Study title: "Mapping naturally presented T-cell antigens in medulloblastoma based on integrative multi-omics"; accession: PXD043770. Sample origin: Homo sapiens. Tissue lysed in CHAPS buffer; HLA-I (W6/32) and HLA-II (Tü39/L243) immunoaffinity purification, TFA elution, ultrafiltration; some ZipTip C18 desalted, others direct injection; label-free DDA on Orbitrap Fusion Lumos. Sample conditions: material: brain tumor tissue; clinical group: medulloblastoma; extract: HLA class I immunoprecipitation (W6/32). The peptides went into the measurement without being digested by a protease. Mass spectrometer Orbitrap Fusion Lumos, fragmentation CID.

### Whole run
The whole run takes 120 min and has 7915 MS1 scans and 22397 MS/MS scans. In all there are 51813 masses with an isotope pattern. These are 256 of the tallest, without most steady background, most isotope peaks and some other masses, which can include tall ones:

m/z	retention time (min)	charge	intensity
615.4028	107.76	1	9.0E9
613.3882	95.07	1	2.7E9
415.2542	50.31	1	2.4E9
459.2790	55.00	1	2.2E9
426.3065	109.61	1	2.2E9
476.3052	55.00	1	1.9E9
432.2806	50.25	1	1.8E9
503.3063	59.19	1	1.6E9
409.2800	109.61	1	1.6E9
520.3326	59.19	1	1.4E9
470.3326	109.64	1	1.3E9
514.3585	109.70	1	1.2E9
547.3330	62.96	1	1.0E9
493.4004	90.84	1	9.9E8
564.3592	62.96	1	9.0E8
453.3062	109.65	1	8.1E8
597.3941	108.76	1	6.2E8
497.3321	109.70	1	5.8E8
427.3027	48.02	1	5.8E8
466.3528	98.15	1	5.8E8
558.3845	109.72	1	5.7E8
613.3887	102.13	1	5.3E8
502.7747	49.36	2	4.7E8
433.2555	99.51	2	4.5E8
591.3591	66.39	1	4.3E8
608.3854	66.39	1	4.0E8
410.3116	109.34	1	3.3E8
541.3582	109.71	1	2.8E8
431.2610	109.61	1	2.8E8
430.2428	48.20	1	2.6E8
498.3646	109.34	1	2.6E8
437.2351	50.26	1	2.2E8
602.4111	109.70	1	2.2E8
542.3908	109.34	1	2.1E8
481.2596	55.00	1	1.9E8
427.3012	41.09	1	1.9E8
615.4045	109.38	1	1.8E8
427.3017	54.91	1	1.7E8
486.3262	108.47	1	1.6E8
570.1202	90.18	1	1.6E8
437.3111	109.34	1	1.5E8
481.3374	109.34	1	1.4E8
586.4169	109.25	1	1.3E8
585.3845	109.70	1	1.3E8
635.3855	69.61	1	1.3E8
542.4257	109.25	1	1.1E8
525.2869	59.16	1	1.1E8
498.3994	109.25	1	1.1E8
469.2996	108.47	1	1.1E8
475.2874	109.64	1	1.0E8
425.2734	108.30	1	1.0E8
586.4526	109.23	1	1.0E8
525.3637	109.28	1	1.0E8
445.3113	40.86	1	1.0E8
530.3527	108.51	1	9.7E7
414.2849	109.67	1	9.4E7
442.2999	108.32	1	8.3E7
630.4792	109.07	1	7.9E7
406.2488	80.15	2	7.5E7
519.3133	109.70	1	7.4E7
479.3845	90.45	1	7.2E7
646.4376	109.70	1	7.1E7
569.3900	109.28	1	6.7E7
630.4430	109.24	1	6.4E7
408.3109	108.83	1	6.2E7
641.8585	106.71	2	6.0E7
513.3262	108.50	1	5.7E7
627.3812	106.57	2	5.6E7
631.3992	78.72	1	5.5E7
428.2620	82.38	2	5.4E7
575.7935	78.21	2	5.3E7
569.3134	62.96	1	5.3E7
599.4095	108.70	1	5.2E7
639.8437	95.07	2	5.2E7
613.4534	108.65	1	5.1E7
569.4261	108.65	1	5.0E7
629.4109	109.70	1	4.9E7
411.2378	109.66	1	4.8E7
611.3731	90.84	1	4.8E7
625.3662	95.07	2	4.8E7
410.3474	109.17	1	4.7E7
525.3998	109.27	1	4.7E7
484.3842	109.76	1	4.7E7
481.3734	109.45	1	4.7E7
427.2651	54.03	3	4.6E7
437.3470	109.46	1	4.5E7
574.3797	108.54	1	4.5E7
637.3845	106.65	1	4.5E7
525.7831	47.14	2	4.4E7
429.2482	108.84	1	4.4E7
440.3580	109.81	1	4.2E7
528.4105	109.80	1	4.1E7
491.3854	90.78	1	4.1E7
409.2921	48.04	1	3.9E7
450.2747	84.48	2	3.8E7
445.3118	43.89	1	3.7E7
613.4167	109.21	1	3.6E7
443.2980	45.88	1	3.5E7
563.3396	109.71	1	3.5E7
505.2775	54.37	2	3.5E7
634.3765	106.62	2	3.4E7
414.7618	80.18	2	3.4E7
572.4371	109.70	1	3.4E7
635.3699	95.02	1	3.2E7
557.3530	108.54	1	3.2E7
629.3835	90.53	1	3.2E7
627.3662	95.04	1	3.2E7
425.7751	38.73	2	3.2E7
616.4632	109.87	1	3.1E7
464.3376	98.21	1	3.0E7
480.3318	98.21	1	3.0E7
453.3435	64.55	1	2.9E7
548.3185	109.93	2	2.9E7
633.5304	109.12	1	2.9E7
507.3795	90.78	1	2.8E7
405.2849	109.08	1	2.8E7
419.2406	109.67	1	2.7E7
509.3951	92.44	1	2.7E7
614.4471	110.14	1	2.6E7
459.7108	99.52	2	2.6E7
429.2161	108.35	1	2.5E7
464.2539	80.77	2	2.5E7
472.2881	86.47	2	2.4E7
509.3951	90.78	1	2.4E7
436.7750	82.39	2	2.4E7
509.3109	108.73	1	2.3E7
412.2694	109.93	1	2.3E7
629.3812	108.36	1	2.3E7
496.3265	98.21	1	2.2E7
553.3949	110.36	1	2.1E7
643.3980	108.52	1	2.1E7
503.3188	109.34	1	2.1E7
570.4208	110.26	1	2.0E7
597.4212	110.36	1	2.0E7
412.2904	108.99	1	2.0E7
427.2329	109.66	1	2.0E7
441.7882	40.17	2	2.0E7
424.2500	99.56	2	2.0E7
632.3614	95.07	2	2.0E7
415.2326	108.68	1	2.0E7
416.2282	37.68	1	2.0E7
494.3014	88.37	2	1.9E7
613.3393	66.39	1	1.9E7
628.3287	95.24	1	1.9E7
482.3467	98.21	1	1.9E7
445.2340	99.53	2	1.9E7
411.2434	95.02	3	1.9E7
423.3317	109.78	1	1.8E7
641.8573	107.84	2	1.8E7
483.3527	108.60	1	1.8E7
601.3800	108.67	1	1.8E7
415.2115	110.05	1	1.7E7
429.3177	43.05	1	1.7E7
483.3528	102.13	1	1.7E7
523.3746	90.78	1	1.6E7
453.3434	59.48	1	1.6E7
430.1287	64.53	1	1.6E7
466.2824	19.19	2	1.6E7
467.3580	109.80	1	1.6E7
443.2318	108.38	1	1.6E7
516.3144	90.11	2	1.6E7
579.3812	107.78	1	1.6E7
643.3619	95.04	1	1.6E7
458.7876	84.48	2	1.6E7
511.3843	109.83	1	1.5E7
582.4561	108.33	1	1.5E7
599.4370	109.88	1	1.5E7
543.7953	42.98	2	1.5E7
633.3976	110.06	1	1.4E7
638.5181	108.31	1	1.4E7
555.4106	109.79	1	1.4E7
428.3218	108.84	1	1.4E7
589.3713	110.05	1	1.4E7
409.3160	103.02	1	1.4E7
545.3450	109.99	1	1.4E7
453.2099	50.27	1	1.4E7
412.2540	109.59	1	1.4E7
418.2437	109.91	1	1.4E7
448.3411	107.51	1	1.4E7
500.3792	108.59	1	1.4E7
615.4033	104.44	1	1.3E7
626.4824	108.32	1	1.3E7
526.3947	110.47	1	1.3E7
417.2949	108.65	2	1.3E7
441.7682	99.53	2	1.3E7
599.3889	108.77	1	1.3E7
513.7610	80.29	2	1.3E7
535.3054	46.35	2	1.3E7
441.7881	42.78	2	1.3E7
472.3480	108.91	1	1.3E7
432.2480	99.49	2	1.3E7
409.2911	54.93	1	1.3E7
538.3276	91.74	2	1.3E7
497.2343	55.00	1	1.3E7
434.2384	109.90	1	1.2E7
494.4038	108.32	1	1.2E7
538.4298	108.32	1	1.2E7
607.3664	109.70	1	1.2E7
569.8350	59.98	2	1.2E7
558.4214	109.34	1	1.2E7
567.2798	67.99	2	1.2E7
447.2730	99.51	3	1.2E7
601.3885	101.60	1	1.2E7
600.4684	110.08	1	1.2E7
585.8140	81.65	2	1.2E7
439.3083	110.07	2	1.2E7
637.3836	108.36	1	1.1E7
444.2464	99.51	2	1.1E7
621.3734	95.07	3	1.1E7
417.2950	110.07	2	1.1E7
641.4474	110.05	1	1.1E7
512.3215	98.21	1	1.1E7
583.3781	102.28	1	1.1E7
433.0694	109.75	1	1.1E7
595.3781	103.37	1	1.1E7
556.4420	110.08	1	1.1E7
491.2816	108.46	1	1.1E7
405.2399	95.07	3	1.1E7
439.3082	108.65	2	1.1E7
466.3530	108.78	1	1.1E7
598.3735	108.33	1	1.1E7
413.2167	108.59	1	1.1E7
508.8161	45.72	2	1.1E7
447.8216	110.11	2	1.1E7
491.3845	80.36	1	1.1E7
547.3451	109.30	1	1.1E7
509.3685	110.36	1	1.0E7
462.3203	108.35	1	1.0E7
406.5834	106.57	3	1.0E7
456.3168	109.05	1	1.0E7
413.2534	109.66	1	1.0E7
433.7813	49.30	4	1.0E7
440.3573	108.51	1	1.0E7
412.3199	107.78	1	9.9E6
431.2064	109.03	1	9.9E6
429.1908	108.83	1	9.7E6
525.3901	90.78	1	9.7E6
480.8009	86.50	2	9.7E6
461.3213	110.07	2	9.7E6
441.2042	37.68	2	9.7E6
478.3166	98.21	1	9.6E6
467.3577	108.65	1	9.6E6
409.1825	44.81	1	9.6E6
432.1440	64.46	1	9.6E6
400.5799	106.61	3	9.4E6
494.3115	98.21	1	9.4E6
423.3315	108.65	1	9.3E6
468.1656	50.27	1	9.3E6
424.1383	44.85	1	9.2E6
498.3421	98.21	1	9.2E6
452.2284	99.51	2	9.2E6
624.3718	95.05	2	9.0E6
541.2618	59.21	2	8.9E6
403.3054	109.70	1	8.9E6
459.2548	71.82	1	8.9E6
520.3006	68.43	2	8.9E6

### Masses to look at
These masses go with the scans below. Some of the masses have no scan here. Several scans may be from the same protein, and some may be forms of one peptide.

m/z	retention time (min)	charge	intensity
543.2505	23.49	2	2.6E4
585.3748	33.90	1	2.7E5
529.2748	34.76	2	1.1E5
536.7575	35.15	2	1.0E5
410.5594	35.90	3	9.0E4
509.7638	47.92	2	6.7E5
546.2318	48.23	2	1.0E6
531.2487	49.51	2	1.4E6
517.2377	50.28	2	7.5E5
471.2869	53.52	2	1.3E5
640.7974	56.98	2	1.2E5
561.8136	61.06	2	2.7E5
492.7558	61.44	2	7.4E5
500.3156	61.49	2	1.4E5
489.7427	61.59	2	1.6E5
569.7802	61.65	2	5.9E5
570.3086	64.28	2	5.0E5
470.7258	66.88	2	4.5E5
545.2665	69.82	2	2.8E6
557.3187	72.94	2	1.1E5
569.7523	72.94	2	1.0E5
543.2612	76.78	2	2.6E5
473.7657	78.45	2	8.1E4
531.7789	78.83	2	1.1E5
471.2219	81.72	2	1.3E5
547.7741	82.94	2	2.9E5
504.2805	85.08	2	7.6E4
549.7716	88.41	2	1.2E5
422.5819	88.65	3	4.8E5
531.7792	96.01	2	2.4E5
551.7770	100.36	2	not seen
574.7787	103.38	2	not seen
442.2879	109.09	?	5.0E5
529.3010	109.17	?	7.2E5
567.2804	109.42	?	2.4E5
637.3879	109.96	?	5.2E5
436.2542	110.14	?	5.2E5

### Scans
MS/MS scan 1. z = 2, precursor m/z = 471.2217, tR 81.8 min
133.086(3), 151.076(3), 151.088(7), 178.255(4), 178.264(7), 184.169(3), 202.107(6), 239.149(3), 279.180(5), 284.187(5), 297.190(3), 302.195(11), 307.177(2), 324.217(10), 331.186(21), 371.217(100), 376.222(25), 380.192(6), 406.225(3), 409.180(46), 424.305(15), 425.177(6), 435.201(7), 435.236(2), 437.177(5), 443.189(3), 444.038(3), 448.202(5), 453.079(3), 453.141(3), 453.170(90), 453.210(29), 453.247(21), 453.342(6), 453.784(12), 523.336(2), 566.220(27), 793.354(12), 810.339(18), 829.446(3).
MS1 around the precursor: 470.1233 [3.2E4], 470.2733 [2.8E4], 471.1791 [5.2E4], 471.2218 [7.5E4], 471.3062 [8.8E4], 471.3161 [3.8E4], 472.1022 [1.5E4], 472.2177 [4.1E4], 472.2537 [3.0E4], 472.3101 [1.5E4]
Proposed sequence: (pyro)-QPNGGEPFL (0.90)
Protein: Uridine-cytidine kinase 2 (UCK2, Q9BZX2)
Annotated peaks: 376.222 y3; 409.180 a5; 437.177 b5; 566.220 b6; 810.339 b8

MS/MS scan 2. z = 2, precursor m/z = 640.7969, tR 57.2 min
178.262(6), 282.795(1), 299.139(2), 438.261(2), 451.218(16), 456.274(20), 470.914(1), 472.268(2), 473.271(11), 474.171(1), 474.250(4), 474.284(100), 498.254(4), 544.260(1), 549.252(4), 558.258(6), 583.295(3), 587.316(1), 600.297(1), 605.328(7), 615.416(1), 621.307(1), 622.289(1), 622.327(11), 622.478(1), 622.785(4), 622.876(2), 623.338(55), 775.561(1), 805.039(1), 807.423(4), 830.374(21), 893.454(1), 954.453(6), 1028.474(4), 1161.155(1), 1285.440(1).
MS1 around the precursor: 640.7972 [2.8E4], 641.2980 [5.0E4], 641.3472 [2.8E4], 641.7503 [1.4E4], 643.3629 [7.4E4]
Proposed sequence: YYM(ox)KDLPTSF (0.99)
Protein: Phosphatidylinositol 4-kinase alpha (PI4KA, P42356)
Annotated peaks: 299.139 a2; 451.218 y4; 474.171 b3; 549.252 b9-H2O²⁺; 558.258 b9²⁺; 807.423 y7; 830.374 b6; 954.453 y8; 1028.474 b8

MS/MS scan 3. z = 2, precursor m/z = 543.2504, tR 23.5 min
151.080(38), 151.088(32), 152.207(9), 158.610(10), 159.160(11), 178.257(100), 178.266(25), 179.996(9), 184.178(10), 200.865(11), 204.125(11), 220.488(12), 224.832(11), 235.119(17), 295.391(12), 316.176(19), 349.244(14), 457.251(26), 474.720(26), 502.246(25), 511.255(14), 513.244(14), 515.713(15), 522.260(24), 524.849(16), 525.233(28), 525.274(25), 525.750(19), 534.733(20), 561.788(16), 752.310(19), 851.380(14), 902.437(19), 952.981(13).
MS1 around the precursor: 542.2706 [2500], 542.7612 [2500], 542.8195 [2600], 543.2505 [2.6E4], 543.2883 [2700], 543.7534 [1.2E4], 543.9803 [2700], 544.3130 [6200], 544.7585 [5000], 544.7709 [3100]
Proposed sequence: HPVDDIDKM(ox) (0.99)
Protein: Bridge-like lipid transfer protein family member 2 (BLTP2, Q14667)
Annotated peaks: 235.119 b2; 316.176 b3-H2O; 474.720 y8²⁺; 522.260 y4; 534.733 parent-NH3²⁺; 752.310 y6; 851.380 y7; 902.437 b8-H2O

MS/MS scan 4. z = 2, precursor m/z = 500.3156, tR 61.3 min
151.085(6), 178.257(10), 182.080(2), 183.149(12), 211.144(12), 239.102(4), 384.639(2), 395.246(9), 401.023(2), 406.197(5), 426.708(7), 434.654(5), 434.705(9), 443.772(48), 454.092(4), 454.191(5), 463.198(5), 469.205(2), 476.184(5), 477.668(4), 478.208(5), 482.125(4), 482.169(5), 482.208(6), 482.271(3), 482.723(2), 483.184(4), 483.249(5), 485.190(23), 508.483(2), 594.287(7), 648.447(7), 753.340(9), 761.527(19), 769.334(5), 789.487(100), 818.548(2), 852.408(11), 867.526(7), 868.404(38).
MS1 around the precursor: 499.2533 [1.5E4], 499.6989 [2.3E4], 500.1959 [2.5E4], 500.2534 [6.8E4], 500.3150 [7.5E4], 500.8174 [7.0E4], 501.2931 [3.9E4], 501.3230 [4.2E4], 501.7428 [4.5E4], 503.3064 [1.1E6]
Proposed sequence: LPPKIVIGY (0.99)
Protein: Eukaryotic translation initiation factor 4E (EIF4E, P06730)
Annotated peaks: 182.080 y1; 183.149 a2; 211.144 b2; 239.102 y2; 395.246 y7²⁺; 443.772 y8²⁺; 648.447 b6; 761.527 b7; 789.487 y7; 818.548 b8

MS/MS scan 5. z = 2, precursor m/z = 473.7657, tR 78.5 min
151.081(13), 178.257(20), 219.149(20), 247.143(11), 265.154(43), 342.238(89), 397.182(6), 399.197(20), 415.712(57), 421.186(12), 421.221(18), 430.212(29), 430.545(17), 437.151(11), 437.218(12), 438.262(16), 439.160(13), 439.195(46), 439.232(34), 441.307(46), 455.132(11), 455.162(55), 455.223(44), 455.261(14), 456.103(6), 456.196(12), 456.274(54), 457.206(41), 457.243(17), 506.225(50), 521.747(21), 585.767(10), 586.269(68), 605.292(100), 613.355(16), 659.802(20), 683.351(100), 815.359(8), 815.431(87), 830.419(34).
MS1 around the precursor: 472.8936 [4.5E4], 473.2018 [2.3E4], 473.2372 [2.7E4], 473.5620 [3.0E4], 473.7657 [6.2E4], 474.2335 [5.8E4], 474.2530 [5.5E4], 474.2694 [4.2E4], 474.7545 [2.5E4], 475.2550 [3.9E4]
Proposed sequence: AYVGDVPIL (0.99)
Protein: Serine/threonine-protein phosphatase 6 regulatory ankyrin repeat subunit C (ANKRD52, Q8NB46)
Annotated peaks: 342.238 y3; 441.307 y4; 506.225 b5; 605.292 b6; 613.355 y6; 815.431 b8

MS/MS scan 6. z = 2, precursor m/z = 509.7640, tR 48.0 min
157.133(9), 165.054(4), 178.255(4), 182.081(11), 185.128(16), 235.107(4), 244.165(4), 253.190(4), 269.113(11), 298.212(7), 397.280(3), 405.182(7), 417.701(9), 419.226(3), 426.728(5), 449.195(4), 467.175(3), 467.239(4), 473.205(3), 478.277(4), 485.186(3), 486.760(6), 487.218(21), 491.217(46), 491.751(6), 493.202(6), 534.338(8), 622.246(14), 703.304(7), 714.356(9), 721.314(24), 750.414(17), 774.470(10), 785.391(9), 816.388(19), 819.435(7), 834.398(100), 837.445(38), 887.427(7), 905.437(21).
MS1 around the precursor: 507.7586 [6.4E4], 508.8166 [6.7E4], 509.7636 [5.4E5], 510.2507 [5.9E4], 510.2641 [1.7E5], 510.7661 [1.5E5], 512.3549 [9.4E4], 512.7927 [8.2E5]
Proposed sequence: IALVHTDSY (0.99)
Protein: E3 ubiquitin-protein ligase Praja-2 (PJA2, O43164)
Annotated peaks: 157.133 a2; 182.081 y1; 185.128 b2; 269.113 y2; 298.212 b3; 397.280 b4; 417.701 y7²⁺; 419.226 b8²⁺; 467.175 y4-H2O; 485.186 y4; 534.338 b5; 622.246 y5; 703.304 y6-H2O; 721.314 y6; 750.414 b7; 816.388 y7-H2O; 819.435 b8-H2O; 834.398 y7; 837.445 b8; 887.427 y8-H2O; 905.437 y8

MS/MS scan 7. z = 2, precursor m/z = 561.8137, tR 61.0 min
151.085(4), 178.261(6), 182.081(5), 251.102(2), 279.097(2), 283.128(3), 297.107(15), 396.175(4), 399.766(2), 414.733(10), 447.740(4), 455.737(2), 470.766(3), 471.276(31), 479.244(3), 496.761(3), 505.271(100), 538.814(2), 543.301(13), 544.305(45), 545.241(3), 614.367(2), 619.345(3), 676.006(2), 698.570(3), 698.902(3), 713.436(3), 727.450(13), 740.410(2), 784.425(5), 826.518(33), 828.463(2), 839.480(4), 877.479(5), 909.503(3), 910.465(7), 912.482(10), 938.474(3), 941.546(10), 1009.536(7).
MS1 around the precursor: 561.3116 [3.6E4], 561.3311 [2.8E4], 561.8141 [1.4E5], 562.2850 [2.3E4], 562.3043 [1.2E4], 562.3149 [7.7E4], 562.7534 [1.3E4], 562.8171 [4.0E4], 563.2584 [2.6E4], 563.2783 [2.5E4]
Proposed sequence: IPQKFIVDY (0.99)
Protein: C-C motif chemokine 18 (CCL18, P55774)
Annotated peaks: 182.081 y1; 279.097 y2-H2O; 297.107 y2; 396.175 y3; 447.740 y7-H2O²⁺; 471.276 b8²⁺; 496.761 y8-NH3²⁺; 505.271 y8²⁺; 614.367 b5; 713.436 int PQKFIV; 727.450 b6; 784.425 y6; 826.518 b7; 912.482 y7; 941.546 b8; 1009.536 y8

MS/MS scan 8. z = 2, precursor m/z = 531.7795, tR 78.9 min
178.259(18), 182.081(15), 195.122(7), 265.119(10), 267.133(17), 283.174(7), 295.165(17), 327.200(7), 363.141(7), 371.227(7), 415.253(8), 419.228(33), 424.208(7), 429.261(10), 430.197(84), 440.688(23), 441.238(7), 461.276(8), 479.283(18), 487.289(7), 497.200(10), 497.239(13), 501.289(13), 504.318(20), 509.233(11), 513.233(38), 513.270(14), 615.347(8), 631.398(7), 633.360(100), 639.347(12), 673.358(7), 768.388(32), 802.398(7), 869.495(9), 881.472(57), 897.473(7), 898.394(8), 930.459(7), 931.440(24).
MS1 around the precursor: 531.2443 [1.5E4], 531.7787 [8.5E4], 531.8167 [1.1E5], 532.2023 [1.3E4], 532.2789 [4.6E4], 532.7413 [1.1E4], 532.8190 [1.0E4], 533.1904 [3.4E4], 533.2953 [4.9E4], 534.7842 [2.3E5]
Proposed sequence: IYIAATYTF (0.99)
Protein: Intermembrane lipid transfer protein VPS13D (VPS13D, Q5THJ4)
Annotated peaks: 265.119 int TY; 267.133 y2; 419.228 int YIAA; 430.197 y3; 461.276 b4; 513.233 y4-H2O; 615.347 b6-H2O; 633.360 b6; 768.388 y7-H2O; 897.473 b8

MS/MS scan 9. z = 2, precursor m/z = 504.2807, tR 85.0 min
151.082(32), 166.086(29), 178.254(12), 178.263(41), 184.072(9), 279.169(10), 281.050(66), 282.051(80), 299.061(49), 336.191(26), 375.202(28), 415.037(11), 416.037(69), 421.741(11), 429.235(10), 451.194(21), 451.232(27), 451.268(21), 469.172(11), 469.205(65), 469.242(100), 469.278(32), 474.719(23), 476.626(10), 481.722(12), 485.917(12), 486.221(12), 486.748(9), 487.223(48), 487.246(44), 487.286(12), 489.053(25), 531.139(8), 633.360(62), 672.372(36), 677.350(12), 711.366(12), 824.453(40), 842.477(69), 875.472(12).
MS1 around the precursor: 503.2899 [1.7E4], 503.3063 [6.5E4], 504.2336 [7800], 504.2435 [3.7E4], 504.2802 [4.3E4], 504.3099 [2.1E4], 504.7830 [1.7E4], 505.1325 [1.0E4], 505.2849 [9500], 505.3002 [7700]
Proposed sequence: VFQPSLAVF (0.60)
Protein: DnaJ homolog subfamily C member 10 (DNAJC10, Q8IXB1), if the peptide is right
Annotated peaks: 166.086 y1; 336.191 y3; 375.202 b3; 633.360 y6; 672.372 b6; 842.477 b8

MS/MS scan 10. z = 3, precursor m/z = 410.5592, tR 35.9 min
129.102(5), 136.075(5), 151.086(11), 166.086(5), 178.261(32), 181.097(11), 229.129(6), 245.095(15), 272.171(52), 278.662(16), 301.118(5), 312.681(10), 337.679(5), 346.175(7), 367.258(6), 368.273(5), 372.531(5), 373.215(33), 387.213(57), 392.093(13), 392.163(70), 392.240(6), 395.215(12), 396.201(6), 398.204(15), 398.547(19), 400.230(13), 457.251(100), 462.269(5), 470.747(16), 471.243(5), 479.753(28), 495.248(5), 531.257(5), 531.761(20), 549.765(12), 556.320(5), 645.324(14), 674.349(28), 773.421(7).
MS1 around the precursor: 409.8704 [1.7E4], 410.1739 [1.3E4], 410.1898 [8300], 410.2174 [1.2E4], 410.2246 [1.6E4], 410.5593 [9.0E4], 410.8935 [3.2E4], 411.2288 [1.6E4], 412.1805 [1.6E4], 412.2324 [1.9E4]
Proposed sequence: KLYGPDVGQPR (0.99)
Protein: Heparanase (HPSE, Q9Y251)
Annotated peaks: 136.075 imm(Y); 229.129 y4²⁺; 272.171 y2; 278.662 y5²⁺; 337.679 b6²⁺; 387.213 b7²⁺; 400.230 y3; 457.251 y4; 462.269 b4; 470.747 b9-H2O²⁺; 471.243 b9-NH3²⁺; 479.753 b9²⁺; 556.320 y5; 674.349 b6; 773.421 b7

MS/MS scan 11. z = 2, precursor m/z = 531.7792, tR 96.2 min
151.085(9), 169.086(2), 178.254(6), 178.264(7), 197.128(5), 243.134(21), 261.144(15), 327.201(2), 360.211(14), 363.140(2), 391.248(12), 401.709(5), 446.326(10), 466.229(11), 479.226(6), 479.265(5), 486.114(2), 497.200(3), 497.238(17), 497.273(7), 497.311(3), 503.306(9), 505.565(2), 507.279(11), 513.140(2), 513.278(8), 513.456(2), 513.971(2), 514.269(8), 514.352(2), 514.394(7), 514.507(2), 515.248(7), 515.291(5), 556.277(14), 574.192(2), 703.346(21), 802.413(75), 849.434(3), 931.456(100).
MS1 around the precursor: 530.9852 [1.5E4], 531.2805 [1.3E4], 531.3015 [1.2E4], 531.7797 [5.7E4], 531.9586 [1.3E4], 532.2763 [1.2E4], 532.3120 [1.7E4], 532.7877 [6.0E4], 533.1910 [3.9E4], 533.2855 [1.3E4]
Proposed sequence: VPDPFFVEL (0.98)
Protein: tRNA (32-2'-O)-methyltransferase regulator THADA (THADA, Q6YHU6)
Annotated peaks: 197.128 b2; 243.134 y2-H2O; 261.144 y2; 360.211 y3; 507.279 y4; 556.277 b5; 703.346 b6; 802.413 b7; 931.456 b8

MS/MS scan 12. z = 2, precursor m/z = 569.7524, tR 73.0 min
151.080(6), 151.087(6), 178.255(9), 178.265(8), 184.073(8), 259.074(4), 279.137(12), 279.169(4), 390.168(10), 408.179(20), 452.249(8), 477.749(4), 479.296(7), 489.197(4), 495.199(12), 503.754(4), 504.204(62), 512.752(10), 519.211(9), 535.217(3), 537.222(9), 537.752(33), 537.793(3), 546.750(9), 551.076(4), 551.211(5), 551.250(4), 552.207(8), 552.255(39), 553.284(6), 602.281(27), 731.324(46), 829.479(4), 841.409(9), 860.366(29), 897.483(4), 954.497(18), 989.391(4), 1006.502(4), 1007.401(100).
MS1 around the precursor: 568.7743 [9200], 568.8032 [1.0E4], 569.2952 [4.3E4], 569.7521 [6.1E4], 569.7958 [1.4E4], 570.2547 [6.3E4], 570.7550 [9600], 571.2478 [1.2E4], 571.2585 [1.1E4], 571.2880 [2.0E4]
Proposed sequence: FPDELEEM(ox)L (0.98)
Protein: Phosphatidylinositol 4,5-bisphosphate 3-kinase catalytic subunit beta isoform (PIK3CB, P42338)
Annotated peaks: 279.137 y2; 390.168 y3-H2O; 408.179 y3; 489.197 b4; 519.211 y4-H2O; 537.222 y4; 537.752 parent-CH4SO²⁺; 602.281 b5; 731.324 b6; 860.366 b7; 989.391 b8-H2O; 1007.401 b8

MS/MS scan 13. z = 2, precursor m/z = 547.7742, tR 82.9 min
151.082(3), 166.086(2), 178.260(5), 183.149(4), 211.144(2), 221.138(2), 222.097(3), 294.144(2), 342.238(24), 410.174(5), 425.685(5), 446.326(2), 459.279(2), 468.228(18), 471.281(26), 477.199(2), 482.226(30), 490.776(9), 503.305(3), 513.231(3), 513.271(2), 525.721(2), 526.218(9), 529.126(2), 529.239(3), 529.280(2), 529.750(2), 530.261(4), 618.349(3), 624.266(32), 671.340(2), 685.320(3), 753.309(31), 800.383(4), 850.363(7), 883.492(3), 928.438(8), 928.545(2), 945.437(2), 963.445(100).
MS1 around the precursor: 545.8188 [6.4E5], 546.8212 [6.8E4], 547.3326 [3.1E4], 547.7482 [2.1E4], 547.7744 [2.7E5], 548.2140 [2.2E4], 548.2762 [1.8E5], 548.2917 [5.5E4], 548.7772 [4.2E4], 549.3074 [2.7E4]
Proposed sequence: SPEYFEPIL (0.99)
Protein: BTB/POZ domain-containing protein KCTD9 (KCTD9, Q7L273)
Annotated peaks: 183.149 int PI-CO; 211.144 int PI; 342.238 y3; 471.281 y4; 477.199 b4; 618.349 y5; 624.266 b5; 753.309 b6; 850.363 b7; 945.437 b8-H2O; 963.445 b8

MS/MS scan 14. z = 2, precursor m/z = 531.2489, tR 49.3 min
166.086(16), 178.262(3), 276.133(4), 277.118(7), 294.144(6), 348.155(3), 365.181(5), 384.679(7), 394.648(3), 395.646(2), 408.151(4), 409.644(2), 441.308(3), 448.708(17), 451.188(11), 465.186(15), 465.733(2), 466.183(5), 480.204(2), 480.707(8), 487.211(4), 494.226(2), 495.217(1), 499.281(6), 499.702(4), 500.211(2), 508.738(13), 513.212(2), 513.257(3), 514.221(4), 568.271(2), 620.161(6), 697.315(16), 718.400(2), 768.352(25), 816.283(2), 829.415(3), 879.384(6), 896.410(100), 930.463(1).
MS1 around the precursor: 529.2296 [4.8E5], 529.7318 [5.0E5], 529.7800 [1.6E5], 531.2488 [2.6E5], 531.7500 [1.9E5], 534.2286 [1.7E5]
Proposed sequence: IPNENEAQF (0.99)
Protein: AP-1 complex subunit beta-1 (AP1B1, Q10567)
Annotated peaks: 166.086 y1; 276.133 y2-H2O; 277.118 y2-NH3; 294.144 y2; 348.155 y3-NH3; 365.181 y3; 494.226 y4; 568.271 b5; 697.315 b6; 768.352 b7; 879.384 b8-NH3; 896.410 b8

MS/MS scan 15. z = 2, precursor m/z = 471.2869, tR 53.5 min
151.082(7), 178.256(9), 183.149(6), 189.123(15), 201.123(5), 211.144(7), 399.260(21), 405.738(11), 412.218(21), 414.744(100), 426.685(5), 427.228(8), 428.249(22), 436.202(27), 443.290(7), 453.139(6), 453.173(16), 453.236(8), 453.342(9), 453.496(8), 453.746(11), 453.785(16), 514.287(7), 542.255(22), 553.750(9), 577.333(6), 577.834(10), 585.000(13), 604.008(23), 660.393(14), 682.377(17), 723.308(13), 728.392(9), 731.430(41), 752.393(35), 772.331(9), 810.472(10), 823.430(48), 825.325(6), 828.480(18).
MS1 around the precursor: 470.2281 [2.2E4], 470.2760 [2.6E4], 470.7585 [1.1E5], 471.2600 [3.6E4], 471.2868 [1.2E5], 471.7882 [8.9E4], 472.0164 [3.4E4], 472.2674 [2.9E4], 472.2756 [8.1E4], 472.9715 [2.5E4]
Proposed sequence: LPASEIAKL (0.99)
Protein: Kelch-like protein 5 (KLHL5, Q96PQ7)
Annotated peaks: 183.149 a2; 211.144 b2; 405.738 b8²⁺; 414.744 y8²⁺; 660.393 y6; 682.377 b7; 731.430 y7; 810.472 b8; 828.480 y8

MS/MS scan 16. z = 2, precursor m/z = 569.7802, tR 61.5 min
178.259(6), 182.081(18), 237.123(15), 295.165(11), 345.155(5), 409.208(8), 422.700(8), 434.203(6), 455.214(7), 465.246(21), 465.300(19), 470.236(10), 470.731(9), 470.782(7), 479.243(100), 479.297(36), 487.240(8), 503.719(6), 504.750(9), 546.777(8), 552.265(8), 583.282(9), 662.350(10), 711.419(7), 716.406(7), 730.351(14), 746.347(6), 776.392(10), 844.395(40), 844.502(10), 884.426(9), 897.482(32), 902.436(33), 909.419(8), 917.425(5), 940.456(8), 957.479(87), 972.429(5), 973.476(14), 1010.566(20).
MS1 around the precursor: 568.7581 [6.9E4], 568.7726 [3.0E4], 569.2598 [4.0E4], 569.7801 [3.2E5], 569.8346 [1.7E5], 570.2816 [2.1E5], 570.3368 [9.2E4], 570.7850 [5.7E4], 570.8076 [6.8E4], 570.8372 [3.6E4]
Proposed sequence: QPQQTFNIY (0.98)
Protein: Stabilin-1 (STAB1, Q9NY15)
Annotated peaks: 182.081 y1; 295.165 y2; 409.208 y3; 583.282 b5; 730.351 b6; 844.395 b7; 940.456 b8-NH3; 957.479 b8
Apparently also in the isolation window: KIADRFLLY, 2+, precursor 569.83. Ions: 711.419 y5; 844.502 b7; 897.482 y7; 1010.566 y8

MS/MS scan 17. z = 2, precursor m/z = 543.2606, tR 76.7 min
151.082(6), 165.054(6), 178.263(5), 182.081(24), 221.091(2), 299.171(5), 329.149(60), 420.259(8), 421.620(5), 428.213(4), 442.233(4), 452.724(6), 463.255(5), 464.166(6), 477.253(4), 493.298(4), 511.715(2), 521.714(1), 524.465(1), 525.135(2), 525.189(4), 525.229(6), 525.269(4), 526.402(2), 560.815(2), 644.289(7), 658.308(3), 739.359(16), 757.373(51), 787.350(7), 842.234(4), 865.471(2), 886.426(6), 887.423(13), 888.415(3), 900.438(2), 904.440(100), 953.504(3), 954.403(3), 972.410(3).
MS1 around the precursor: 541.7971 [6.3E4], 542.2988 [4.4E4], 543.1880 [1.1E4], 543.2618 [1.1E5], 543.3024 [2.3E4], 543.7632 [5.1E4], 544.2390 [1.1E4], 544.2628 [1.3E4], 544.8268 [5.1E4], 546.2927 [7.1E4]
Proposed sequence: NAIEDTIFY (0.99)
Protein: Tumor susceptibility gene 101 protein (TSG101, Q99816)
Annotated peaks: 182.081 y1; 299.171 b3; 329.149 y2; 428.213 b4; 442.233 y3; 525.229 b5-H2O; 525.269 y4-H2O; 644.289 b6; 658.308 y5; 739.359 b7-H2O; 757.373 b7; 787.350 y6; 886.426 b8-H2O; 900.438 y7; 904.440 b8

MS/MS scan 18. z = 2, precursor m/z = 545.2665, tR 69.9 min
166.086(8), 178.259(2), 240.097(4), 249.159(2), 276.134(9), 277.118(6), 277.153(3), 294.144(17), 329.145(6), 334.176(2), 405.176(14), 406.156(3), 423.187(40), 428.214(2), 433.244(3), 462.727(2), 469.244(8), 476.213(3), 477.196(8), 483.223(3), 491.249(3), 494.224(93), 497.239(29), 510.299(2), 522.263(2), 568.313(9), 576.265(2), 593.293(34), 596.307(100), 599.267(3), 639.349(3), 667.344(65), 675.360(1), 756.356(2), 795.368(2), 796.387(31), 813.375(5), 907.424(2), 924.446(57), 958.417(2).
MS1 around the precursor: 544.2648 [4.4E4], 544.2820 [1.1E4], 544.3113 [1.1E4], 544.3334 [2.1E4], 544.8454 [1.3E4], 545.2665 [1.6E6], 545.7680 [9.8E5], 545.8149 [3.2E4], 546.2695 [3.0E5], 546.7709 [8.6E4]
Proposed sequence: IYGYVAEQF (0.99)
Protein: Signal peptidase complex subunit 1 (SPCS1, Q9Y6A9)
Annotated peaks: 166.086 y1; 249.159 a2; 276.134 y2-H2O; 277.118 y2-NH3; 277.153 b2; 294.144 y2; 329.145 int AEQ; 334.176 b3; 405.176 y3-H2O; 406.156 y3-NH3; 423.187 y3; 428.214 int VAEQ; 469.244 a4; 476.213 y4-H2O; 477.196 y4-NH3; 483.223 int YGYV; 494.224 y4; 497.239 b4; 568.313 a5; 576.265 y5-NH3; 593.293 y5; 596.307 b5; 639.349 a6; 667.344 b6; 756.356 y6; 795.368 y7-H2O; 796.387 b7; 813.375 y7; 907.424 b8-NH3; 924.446 b8

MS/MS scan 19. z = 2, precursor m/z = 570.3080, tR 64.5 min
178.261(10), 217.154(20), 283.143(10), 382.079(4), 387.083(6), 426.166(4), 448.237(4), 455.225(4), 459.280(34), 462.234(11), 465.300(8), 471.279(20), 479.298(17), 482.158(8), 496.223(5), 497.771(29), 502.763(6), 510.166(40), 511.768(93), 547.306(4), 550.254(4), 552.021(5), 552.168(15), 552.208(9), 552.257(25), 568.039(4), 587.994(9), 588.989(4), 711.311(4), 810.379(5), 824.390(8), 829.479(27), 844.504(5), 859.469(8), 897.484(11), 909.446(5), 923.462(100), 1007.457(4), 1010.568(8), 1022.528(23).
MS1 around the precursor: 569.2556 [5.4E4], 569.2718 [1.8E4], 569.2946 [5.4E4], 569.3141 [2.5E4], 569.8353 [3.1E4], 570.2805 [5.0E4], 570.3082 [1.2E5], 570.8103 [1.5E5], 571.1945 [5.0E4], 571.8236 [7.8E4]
Proposed sequence: FYDERIVVV (0.99)
Protein: Disco-interacting protein 2 homolog B (DIP2B, Q9P265)
Annotated peaks: 217.154 y2; 283.143 a2; 426.166 b3; 462.234 b7²⁺; 502.763 b8-H2O²⁺; 511.768 b8²⁺; 711.311 b5; 824.390 b6; 829.479 y7; 923.462 b7; 1022.528 b8

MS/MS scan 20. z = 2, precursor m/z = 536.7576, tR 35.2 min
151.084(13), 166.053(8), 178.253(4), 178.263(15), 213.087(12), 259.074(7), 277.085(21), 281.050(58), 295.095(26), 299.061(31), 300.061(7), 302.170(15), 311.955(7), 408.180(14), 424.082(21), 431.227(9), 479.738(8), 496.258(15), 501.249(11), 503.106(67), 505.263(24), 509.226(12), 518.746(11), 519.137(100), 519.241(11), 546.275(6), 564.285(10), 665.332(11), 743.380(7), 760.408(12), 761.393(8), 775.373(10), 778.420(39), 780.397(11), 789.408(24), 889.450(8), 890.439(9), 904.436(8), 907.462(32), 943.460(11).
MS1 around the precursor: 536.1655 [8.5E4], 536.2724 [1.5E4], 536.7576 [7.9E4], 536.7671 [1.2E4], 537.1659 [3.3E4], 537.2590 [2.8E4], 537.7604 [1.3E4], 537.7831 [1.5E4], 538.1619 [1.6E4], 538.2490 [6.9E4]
Proposed sequence: QAHNLTIEM(ox) (0.99)
Protein: Uveal autoantigen with coiled-coil domains and ankyrin repeats (UACA, Q9BZF9)
Annotated peaks: 166.053 y1; 277.085 y2-H2O; 295.095 y2; 408.180 y3; 509.226 y4; 546.275 b5-H2O; 564.285 b5; 665.332 b6; 760.408 b7-H2O; 761.393 b7-NH3; 778.420 b7; 889.450 b8-H2O; 890.439 b8-NH3; 907.462 b8

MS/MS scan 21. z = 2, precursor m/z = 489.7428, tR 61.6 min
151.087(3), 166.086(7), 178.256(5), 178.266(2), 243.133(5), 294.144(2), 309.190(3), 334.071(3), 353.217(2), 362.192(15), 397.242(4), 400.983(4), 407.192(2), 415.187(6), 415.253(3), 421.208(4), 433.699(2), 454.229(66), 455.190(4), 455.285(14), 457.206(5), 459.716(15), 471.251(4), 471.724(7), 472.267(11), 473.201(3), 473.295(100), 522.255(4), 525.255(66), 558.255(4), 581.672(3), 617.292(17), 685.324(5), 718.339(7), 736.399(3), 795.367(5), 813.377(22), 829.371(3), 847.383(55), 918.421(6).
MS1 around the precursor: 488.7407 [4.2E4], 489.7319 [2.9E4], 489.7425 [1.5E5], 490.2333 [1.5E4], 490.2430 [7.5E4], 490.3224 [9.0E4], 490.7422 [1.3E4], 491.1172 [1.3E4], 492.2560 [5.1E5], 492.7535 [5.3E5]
Proposed sequence: APDAVYTEL (0.99)
Protein: FXYD domain-containing ion transport regulator 5 (FXYD5, Q96DB9)
Annotated peaks: 151.087 b2-H2O; 243.133 y2-H2O; 362.192 y3; 454.229 b5; 525.255 y4; 617.292 b6; 718.339 b7; 829.371 b8-H2O; 847.383 b8

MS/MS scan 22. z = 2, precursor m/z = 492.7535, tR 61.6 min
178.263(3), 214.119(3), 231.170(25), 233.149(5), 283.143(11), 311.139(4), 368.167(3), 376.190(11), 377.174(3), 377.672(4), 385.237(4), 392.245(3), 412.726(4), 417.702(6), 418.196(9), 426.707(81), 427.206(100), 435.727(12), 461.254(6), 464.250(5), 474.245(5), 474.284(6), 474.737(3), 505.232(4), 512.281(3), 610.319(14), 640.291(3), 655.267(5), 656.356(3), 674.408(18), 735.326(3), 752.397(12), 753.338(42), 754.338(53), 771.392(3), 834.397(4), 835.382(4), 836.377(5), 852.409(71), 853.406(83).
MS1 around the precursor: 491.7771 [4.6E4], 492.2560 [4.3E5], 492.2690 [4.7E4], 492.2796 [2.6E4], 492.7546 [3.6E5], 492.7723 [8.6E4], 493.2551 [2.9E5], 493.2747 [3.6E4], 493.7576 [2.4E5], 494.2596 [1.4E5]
Proposed sequence: NVDPDNVVL (0.99)
Protein: Growth arrest and DNA damage-inducible protein GADD45 alpha (GADD45A, P24522)
Annotated peaks: 214.119 b2; 231.170 y2; 311.139 b3-H2O; 655.267 b6; 656.356 y6; 754.338 b7; 771.392 y7; 836.377 b8-NH3; 853.406 b8

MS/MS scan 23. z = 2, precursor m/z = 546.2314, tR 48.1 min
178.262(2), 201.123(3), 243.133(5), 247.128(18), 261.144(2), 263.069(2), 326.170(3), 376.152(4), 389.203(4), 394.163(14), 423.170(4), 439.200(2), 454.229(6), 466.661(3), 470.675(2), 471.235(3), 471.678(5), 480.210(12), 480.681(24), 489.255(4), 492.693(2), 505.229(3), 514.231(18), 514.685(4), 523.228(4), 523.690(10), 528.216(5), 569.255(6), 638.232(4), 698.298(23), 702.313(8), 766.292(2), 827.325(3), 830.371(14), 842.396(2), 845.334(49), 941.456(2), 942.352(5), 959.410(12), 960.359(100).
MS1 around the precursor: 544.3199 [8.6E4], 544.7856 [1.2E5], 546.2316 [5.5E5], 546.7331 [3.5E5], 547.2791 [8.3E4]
Proposed sequence: LPDQDEM(ox)DL (0.98)
Protein: Nuclear receptor coactivator 4 (NCOA4, Q13772)
Annotated peaks: 247.128 y2; 263.069 int M(ox)D; 326.170 b3; 376.152 y3-H2O; 394.163 y3; 454.229 b4; 514.231 parent-CH4SO²⁺; 569.255 b5; 638.232 y5; 698.298 b6; 766.292 y6; 827.325 b7-H2O; 845.334 b7; 942.352 b8-H2O; 960.359 b8

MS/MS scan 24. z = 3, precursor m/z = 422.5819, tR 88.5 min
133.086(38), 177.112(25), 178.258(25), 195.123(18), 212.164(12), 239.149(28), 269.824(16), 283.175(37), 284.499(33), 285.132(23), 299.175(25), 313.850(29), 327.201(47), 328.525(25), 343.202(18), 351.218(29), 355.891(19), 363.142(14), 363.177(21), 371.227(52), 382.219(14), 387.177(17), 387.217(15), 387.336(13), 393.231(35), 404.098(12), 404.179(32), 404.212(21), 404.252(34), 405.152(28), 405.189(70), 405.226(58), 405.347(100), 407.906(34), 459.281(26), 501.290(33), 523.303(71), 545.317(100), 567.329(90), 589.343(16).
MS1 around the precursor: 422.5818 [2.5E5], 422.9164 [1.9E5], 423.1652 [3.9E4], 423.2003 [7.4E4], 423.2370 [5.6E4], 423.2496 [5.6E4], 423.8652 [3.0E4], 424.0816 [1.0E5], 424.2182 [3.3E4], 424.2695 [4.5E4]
Proposed sequence: unassigned

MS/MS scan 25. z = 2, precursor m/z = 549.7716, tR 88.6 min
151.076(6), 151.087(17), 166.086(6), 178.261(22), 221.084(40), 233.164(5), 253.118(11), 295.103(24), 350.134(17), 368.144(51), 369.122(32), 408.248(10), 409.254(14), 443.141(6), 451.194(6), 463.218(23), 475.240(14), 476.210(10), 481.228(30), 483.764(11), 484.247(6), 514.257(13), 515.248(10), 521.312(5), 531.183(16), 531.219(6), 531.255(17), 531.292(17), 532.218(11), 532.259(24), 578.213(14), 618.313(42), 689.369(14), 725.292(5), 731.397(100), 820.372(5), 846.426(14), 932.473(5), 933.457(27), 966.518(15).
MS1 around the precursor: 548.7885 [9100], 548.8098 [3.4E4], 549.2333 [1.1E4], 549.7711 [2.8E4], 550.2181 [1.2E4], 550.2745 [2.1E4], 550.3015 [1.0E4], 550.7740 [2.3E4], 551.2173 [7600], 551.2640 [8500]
Proposed sequence: IFIDEIDSF (0.99)
Protein: Outer mitochondrial transmembrane helix translocase (ATAD1, Q8NBU5)
Annotated peaks: 166.086 y1; 233.164 a2; 253.118 y2; 350.134 y3-H2O; 368.144 y3; 463.218 y4-H2O; 481.228 y4; 618.313 b5; 725.292 y6; 731.397 b6; 820.372 y7-H2O; 846.426 b7; 933.457 b8

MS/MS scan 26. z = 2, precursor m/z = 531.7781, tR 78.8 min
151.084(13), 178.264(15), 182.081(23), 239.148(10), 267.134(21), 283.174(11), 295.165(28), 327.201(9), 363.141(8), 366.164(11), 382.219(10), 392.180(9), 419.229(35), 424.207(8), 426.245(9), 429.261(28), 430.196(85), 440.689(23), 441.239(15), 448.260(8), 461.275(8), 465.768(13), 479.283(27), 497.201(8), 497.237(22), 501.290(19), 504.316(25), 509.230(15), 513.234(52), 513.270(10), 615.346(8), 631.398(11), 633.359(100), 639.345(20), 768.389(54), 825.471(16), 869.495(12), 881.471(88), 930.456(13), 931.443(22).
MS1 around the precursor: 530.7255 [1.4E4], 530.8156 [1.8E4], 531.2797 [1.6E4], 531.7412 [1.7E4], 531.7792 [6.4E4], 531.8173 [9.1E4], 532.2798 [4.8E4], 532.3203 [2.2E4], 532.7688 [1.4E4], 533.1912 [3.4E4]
The same precursor as scan 8 and at about the same time. Shared peaks include that scan's b4, b6, y2 and y3.
Proposed sequence: IYIAATYTF (0.80); alternatively NPSNLLELY (0.10)
Another sequence also explains some of the peaks.
Protein: Intermembrane lipid transfer protein VPS13D (VPS13D, Q5THJ4), if the peptide is right
Annotated peaks, assuming the first: 267.134 y2; 366.164 int TYT; 419.229 int YIAA; 430.196 y3; 461.275 b4; 513.234 y4-H2O; 615.346 b6-H2O; 633.359 b6; 768.389 y7-H2O; 931.443 y8-H2O

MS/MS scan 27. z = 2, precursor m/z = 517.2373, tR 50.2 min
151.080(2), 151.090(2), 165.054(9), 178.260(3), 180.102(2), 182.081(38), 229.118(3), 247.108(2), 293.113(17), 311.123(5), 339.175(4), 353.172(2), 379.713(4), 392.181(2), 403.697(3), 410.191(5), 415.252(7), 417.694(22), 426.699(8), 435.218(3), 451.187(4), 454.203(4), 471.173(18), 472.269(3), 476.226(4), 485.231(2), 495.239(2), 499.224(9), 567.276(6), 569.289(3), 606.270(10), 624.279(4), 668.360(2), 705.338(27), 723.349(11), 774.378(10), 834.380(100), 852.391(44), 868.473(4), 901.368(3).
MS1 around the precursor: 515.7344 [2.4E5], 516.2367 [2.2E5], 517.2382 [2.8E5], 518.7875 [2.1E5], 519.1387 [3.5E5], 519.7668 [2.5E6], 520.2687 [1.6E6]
Proposed sequence: EPHLM(ox)VEY (0.90)
Protein: Proteasome maturation protein (POMP, Q9Y244)
Annotated peaks: 182.081 y1; 229.118 int VE; 293.113 y2-H2O; 311.123 y2; 353.172 b6-H2O²⁺; 392.181 y3-H2O; 410.191 y3; 417.694 b7-H2O²⁺; 426.699 b7²⁺; 495.239 int PHLM(ox); 606.270 b5-H2O; 624.279 b5; 705.338 b6-H2O; 723.349 b6; 834.380 b7-H2O; 852.391 b7

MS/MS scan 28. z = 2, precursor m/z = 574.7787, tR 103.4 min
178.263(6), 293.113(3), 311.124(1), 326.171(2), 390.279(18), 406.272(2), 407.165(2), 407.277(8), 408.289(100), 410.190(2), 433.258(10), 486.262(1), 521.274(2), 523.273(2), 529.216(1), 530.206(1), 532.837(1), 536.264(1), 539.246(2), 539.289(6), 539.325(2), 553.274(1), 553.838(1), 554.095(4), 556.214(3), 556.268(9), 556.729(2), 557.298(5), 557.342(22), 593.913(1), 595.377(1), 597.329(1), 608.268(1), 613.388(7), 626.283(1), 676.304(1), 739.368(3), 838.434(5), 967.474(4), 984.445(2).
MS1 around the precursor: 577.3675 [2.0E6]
Proposed sequence: DIFSYLVEY (0.90)
Protein: Serine/threonine-protein phosphatase 4 regulatory subunit 3A (PPP4R3A, Q6IN85)
Annotated peaks: 293.113 y2-H2O; 311.124 y2; 410.190 y3; 523.273 y4; 608.268 b5-H2O; 626.283 b5; 739.368 b6; 838.434 b7; 967.474 b8

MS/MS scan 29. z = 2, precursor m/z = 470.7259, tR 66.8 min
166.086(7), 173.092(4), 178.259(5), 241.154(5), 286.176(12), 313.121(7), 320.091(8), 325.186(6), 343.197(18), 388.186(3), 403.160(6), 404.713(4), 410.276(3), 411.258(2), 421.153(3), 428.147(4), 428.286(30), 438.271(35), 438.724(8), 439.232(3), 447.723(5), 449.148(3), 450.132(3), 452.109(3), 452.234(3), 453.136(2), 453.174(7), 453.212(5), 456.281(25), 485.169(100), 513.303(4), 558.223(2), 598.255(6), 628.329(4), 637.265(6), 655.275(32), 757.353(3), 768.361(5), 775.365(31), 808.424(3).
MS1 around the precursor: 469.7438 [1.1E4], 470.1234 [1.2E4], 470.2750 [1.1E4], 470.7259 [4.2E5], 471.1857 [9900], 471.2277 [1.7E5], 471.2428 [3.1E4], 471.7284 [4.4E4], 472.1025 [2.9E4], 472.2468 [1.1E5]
Proposed sequence: TAIGIGDM(ox)F (0.99)
Protein: Collagen alpha-2(VI) chain (COL6A2, P12110)
Annotated peaks: 166.086 y1; 173.092 b2; 286.176 b3; 313.121 y2; 320.091 int GDM(ox); 325.186 b4-H2O; 343.197 b4; 428.147 y3; 428.286 a5; 438.271 b5-H2O; 438.724 parent-CH4SO²⁺; 456.281 b5; 485.169 y4; 513.303 b6; 598.255 y5; 628.329 b7; 637.265 y6-H2O; 655.275 y6; 757.353 b8-H2O; 768.361 y7; 775.365 b8

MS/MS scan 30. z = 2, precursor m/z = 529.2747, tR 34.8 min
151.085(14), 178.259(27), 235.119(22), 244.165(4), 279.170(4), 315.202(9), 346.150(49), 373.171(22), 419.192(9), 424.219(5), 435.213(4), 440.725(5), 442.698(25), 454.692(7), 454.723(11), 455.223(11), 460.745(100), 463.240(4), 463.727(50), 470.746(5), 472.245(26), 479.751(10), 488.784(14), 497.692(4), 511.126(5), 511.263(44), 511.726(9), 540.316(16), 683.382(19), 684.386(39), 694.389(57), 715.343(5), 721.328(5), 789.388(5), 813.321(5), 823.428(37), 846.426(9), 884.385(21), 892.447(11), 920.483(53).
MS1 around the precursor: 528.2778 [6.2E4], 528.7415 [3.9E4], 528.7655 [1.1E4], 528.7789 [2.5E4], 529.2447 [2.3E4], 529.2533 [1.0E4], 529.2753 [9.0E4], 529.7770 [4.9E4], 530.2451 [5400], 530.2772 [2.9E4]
Proposed sequence: HPETRSAFL (0.99)
Protein: CCR4-NOT transcription complex subunit 9 (CNOT9, Q92600)
Annotated peaks: 235.119 b2; 279.170 y2; 346.150 b3-H2O; 454.723 b8-H2O²⁺; 455.223 b8-H2O²⁺ M+1; 460.745 y8²⁺; 463.727 b8²⁺; 694.389 y6; 823.428 y7; 920.483 y8

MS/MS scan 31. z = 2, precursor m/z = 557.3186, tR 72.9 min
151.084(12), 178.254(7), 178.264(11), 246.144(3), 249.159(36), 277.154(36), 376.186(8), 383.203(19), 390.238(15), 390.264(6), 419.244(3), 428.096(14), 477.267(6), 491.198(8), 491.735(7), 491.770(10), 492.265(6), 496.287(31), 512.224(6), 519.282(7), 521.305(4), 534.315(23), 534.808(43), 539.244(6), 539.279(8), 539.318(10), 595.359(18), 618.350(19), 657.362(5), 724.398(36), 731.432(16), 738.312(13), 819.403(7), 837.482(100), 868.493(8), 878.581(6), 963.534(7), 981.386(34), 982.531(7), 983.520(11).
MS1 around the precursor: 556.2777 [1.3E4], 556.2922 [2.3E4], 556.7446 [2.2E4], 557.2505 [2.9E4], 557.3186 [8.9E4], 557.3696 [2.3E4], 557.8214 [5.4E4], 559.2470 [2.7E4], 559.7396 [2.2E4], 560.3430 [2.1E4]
Proposed sequence: IYLEVIHNL (0.99)
Protein: DnaJ homolog subfamily C member 10 (DNAJC10, Q8IXB1)
Annotated peaks: 246.144 y2; 249.159 a2; 277.154 b2; 383.203 y3; 390.238 b3; 419.244 y7²⁺; 491.770 b8²⁺; 492.265 y8-NH3²⁺; 496.287 y4; 519.282 b4; 595.359 y5; 618.350 b5; 724.398 y6; 731.432 b6; 837.482 y7; 868.493 b7; 982.531 b8; 983.520 y8-NH3

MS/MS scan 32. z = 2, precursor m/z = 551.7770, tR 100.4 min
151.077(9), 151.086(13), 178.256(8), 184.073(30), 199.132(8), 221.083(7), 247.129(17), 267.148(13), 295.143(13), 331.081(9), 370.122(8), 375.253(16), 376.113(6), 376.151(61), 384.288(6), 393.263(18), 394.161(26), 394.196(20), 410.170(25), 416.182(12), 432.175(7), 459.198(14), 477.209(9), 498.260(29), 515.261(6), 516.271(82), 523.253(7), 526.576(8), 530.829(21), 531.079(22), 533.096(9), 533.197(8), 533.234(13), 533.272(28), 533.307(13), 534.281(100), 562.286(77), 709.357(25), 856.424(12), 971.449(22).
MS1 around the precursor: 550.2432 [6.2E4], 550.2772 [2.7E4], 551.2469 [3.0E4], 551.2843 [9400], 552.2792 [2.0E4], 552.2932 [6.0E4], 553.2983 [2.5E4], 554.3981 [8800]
Proposed sequence: VYLGEFFDI (0.90); alternatively YLGEVFFDI (0.10)
Another sequence also explains some of the peaks.
Protein: von Willebrand factor (VWF, P04275)
Annotated peaks, assuming the first: 247.129 y2; 394.196 y3; 410.170 int FFD; 523.253 y4-H2O; 562.286 b5; 709.357 b6; 856.424 b7; 971.449 b8

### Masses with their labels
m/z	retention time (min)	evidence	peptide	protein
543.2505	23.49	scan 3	HPVDDIDKM(ox)	BLTP2
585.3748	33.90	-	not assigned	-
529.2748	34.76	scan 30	HPETRSAFL	CNOT9
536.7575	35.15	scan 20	QAHNLTIEM(ox)	UACA
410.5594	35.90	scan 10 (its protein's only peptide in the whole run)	KLYGPDVGQPR	HPSE (rests on one peptide)
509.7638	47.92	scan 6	IALVHTDSY	PJA2
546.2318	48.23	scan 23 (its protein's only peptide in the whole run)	LPDQDEM(ox)DL	NCOA4 (rests on one peptide)
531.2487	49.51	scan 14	IPNENEAQF	AP1B1
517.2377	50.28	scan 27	EPHLM(ox)VEY	POMP
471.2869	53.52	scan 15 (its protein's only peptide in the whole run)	LPASEIAKL	KLHL5 (rests on one peptide)
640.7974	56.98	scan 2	YYM(ox)KDLPTSF	PI4KA
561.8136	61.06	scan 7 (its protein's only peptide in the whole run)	IPQKFIVDY	CCL18 (rests on one peptide)
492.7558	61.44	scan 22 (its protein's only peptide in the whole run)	NVDPDNVVL	GADD45A (rests on one peptide)
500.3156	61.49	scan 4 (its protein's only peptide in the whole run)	LPPKIVIGY	EIF4E (rests on one peptide)
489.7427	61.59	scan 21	APDAVYTEL	FXYD5
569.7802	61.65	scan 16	QPQQTFNIY	STAB1
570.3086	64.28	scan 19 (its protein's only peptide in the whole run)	FYDERIVVV	DIP2B (rests on one peptide)
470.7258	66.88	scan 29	TAIGIGDM(ox)F	COL6A2
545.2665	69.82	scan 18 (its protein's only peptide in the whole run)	IYGYVAEQF	SPCS1 (rests on one peptide)
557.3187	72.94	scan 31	IYLEVIHNL	DNAJC10
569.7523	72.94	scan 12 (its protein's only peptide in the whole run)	FPDELEEM(ox)L	PIK3CB (rests on one peptide)
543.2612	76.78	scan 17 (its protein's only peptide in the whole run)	NAIEDTIFY	TSG101 (rests on one peptide)
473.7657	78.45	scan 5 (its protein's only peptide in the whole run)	AYVGDVPIL	ANKRD52 (rests on one peptide)
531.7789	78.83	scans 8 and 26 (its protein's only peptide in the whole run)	IYIAATYTF	VPS13D (rests on one peptide)
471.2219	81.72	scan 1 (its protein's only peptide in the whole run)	(pyro)-QPNGGEPFL	UCK2 (rests on one peptide)
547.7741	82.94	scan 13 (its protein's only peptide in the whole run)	SPEYFEPIL	KCTD9 (rests on one peptide)
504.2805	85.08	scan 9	VFQPSLAVF (uncertain)	DNAJC10, if the peptide is right
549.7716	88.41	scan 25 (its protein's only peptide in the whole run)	IFIDEIDSF	ATAD1 (rests on one peptide)
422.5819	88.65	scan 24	not assigned	-
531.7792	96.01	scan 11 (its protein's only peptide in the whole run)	VPDPFFVEL	THADA (rests on one peptide)
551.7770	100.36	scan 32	VYLGEFFDI	VWF
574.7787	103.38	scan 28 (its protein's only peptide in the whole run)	DIFSYLVEY	PPP4R3A (rests on one peptide)
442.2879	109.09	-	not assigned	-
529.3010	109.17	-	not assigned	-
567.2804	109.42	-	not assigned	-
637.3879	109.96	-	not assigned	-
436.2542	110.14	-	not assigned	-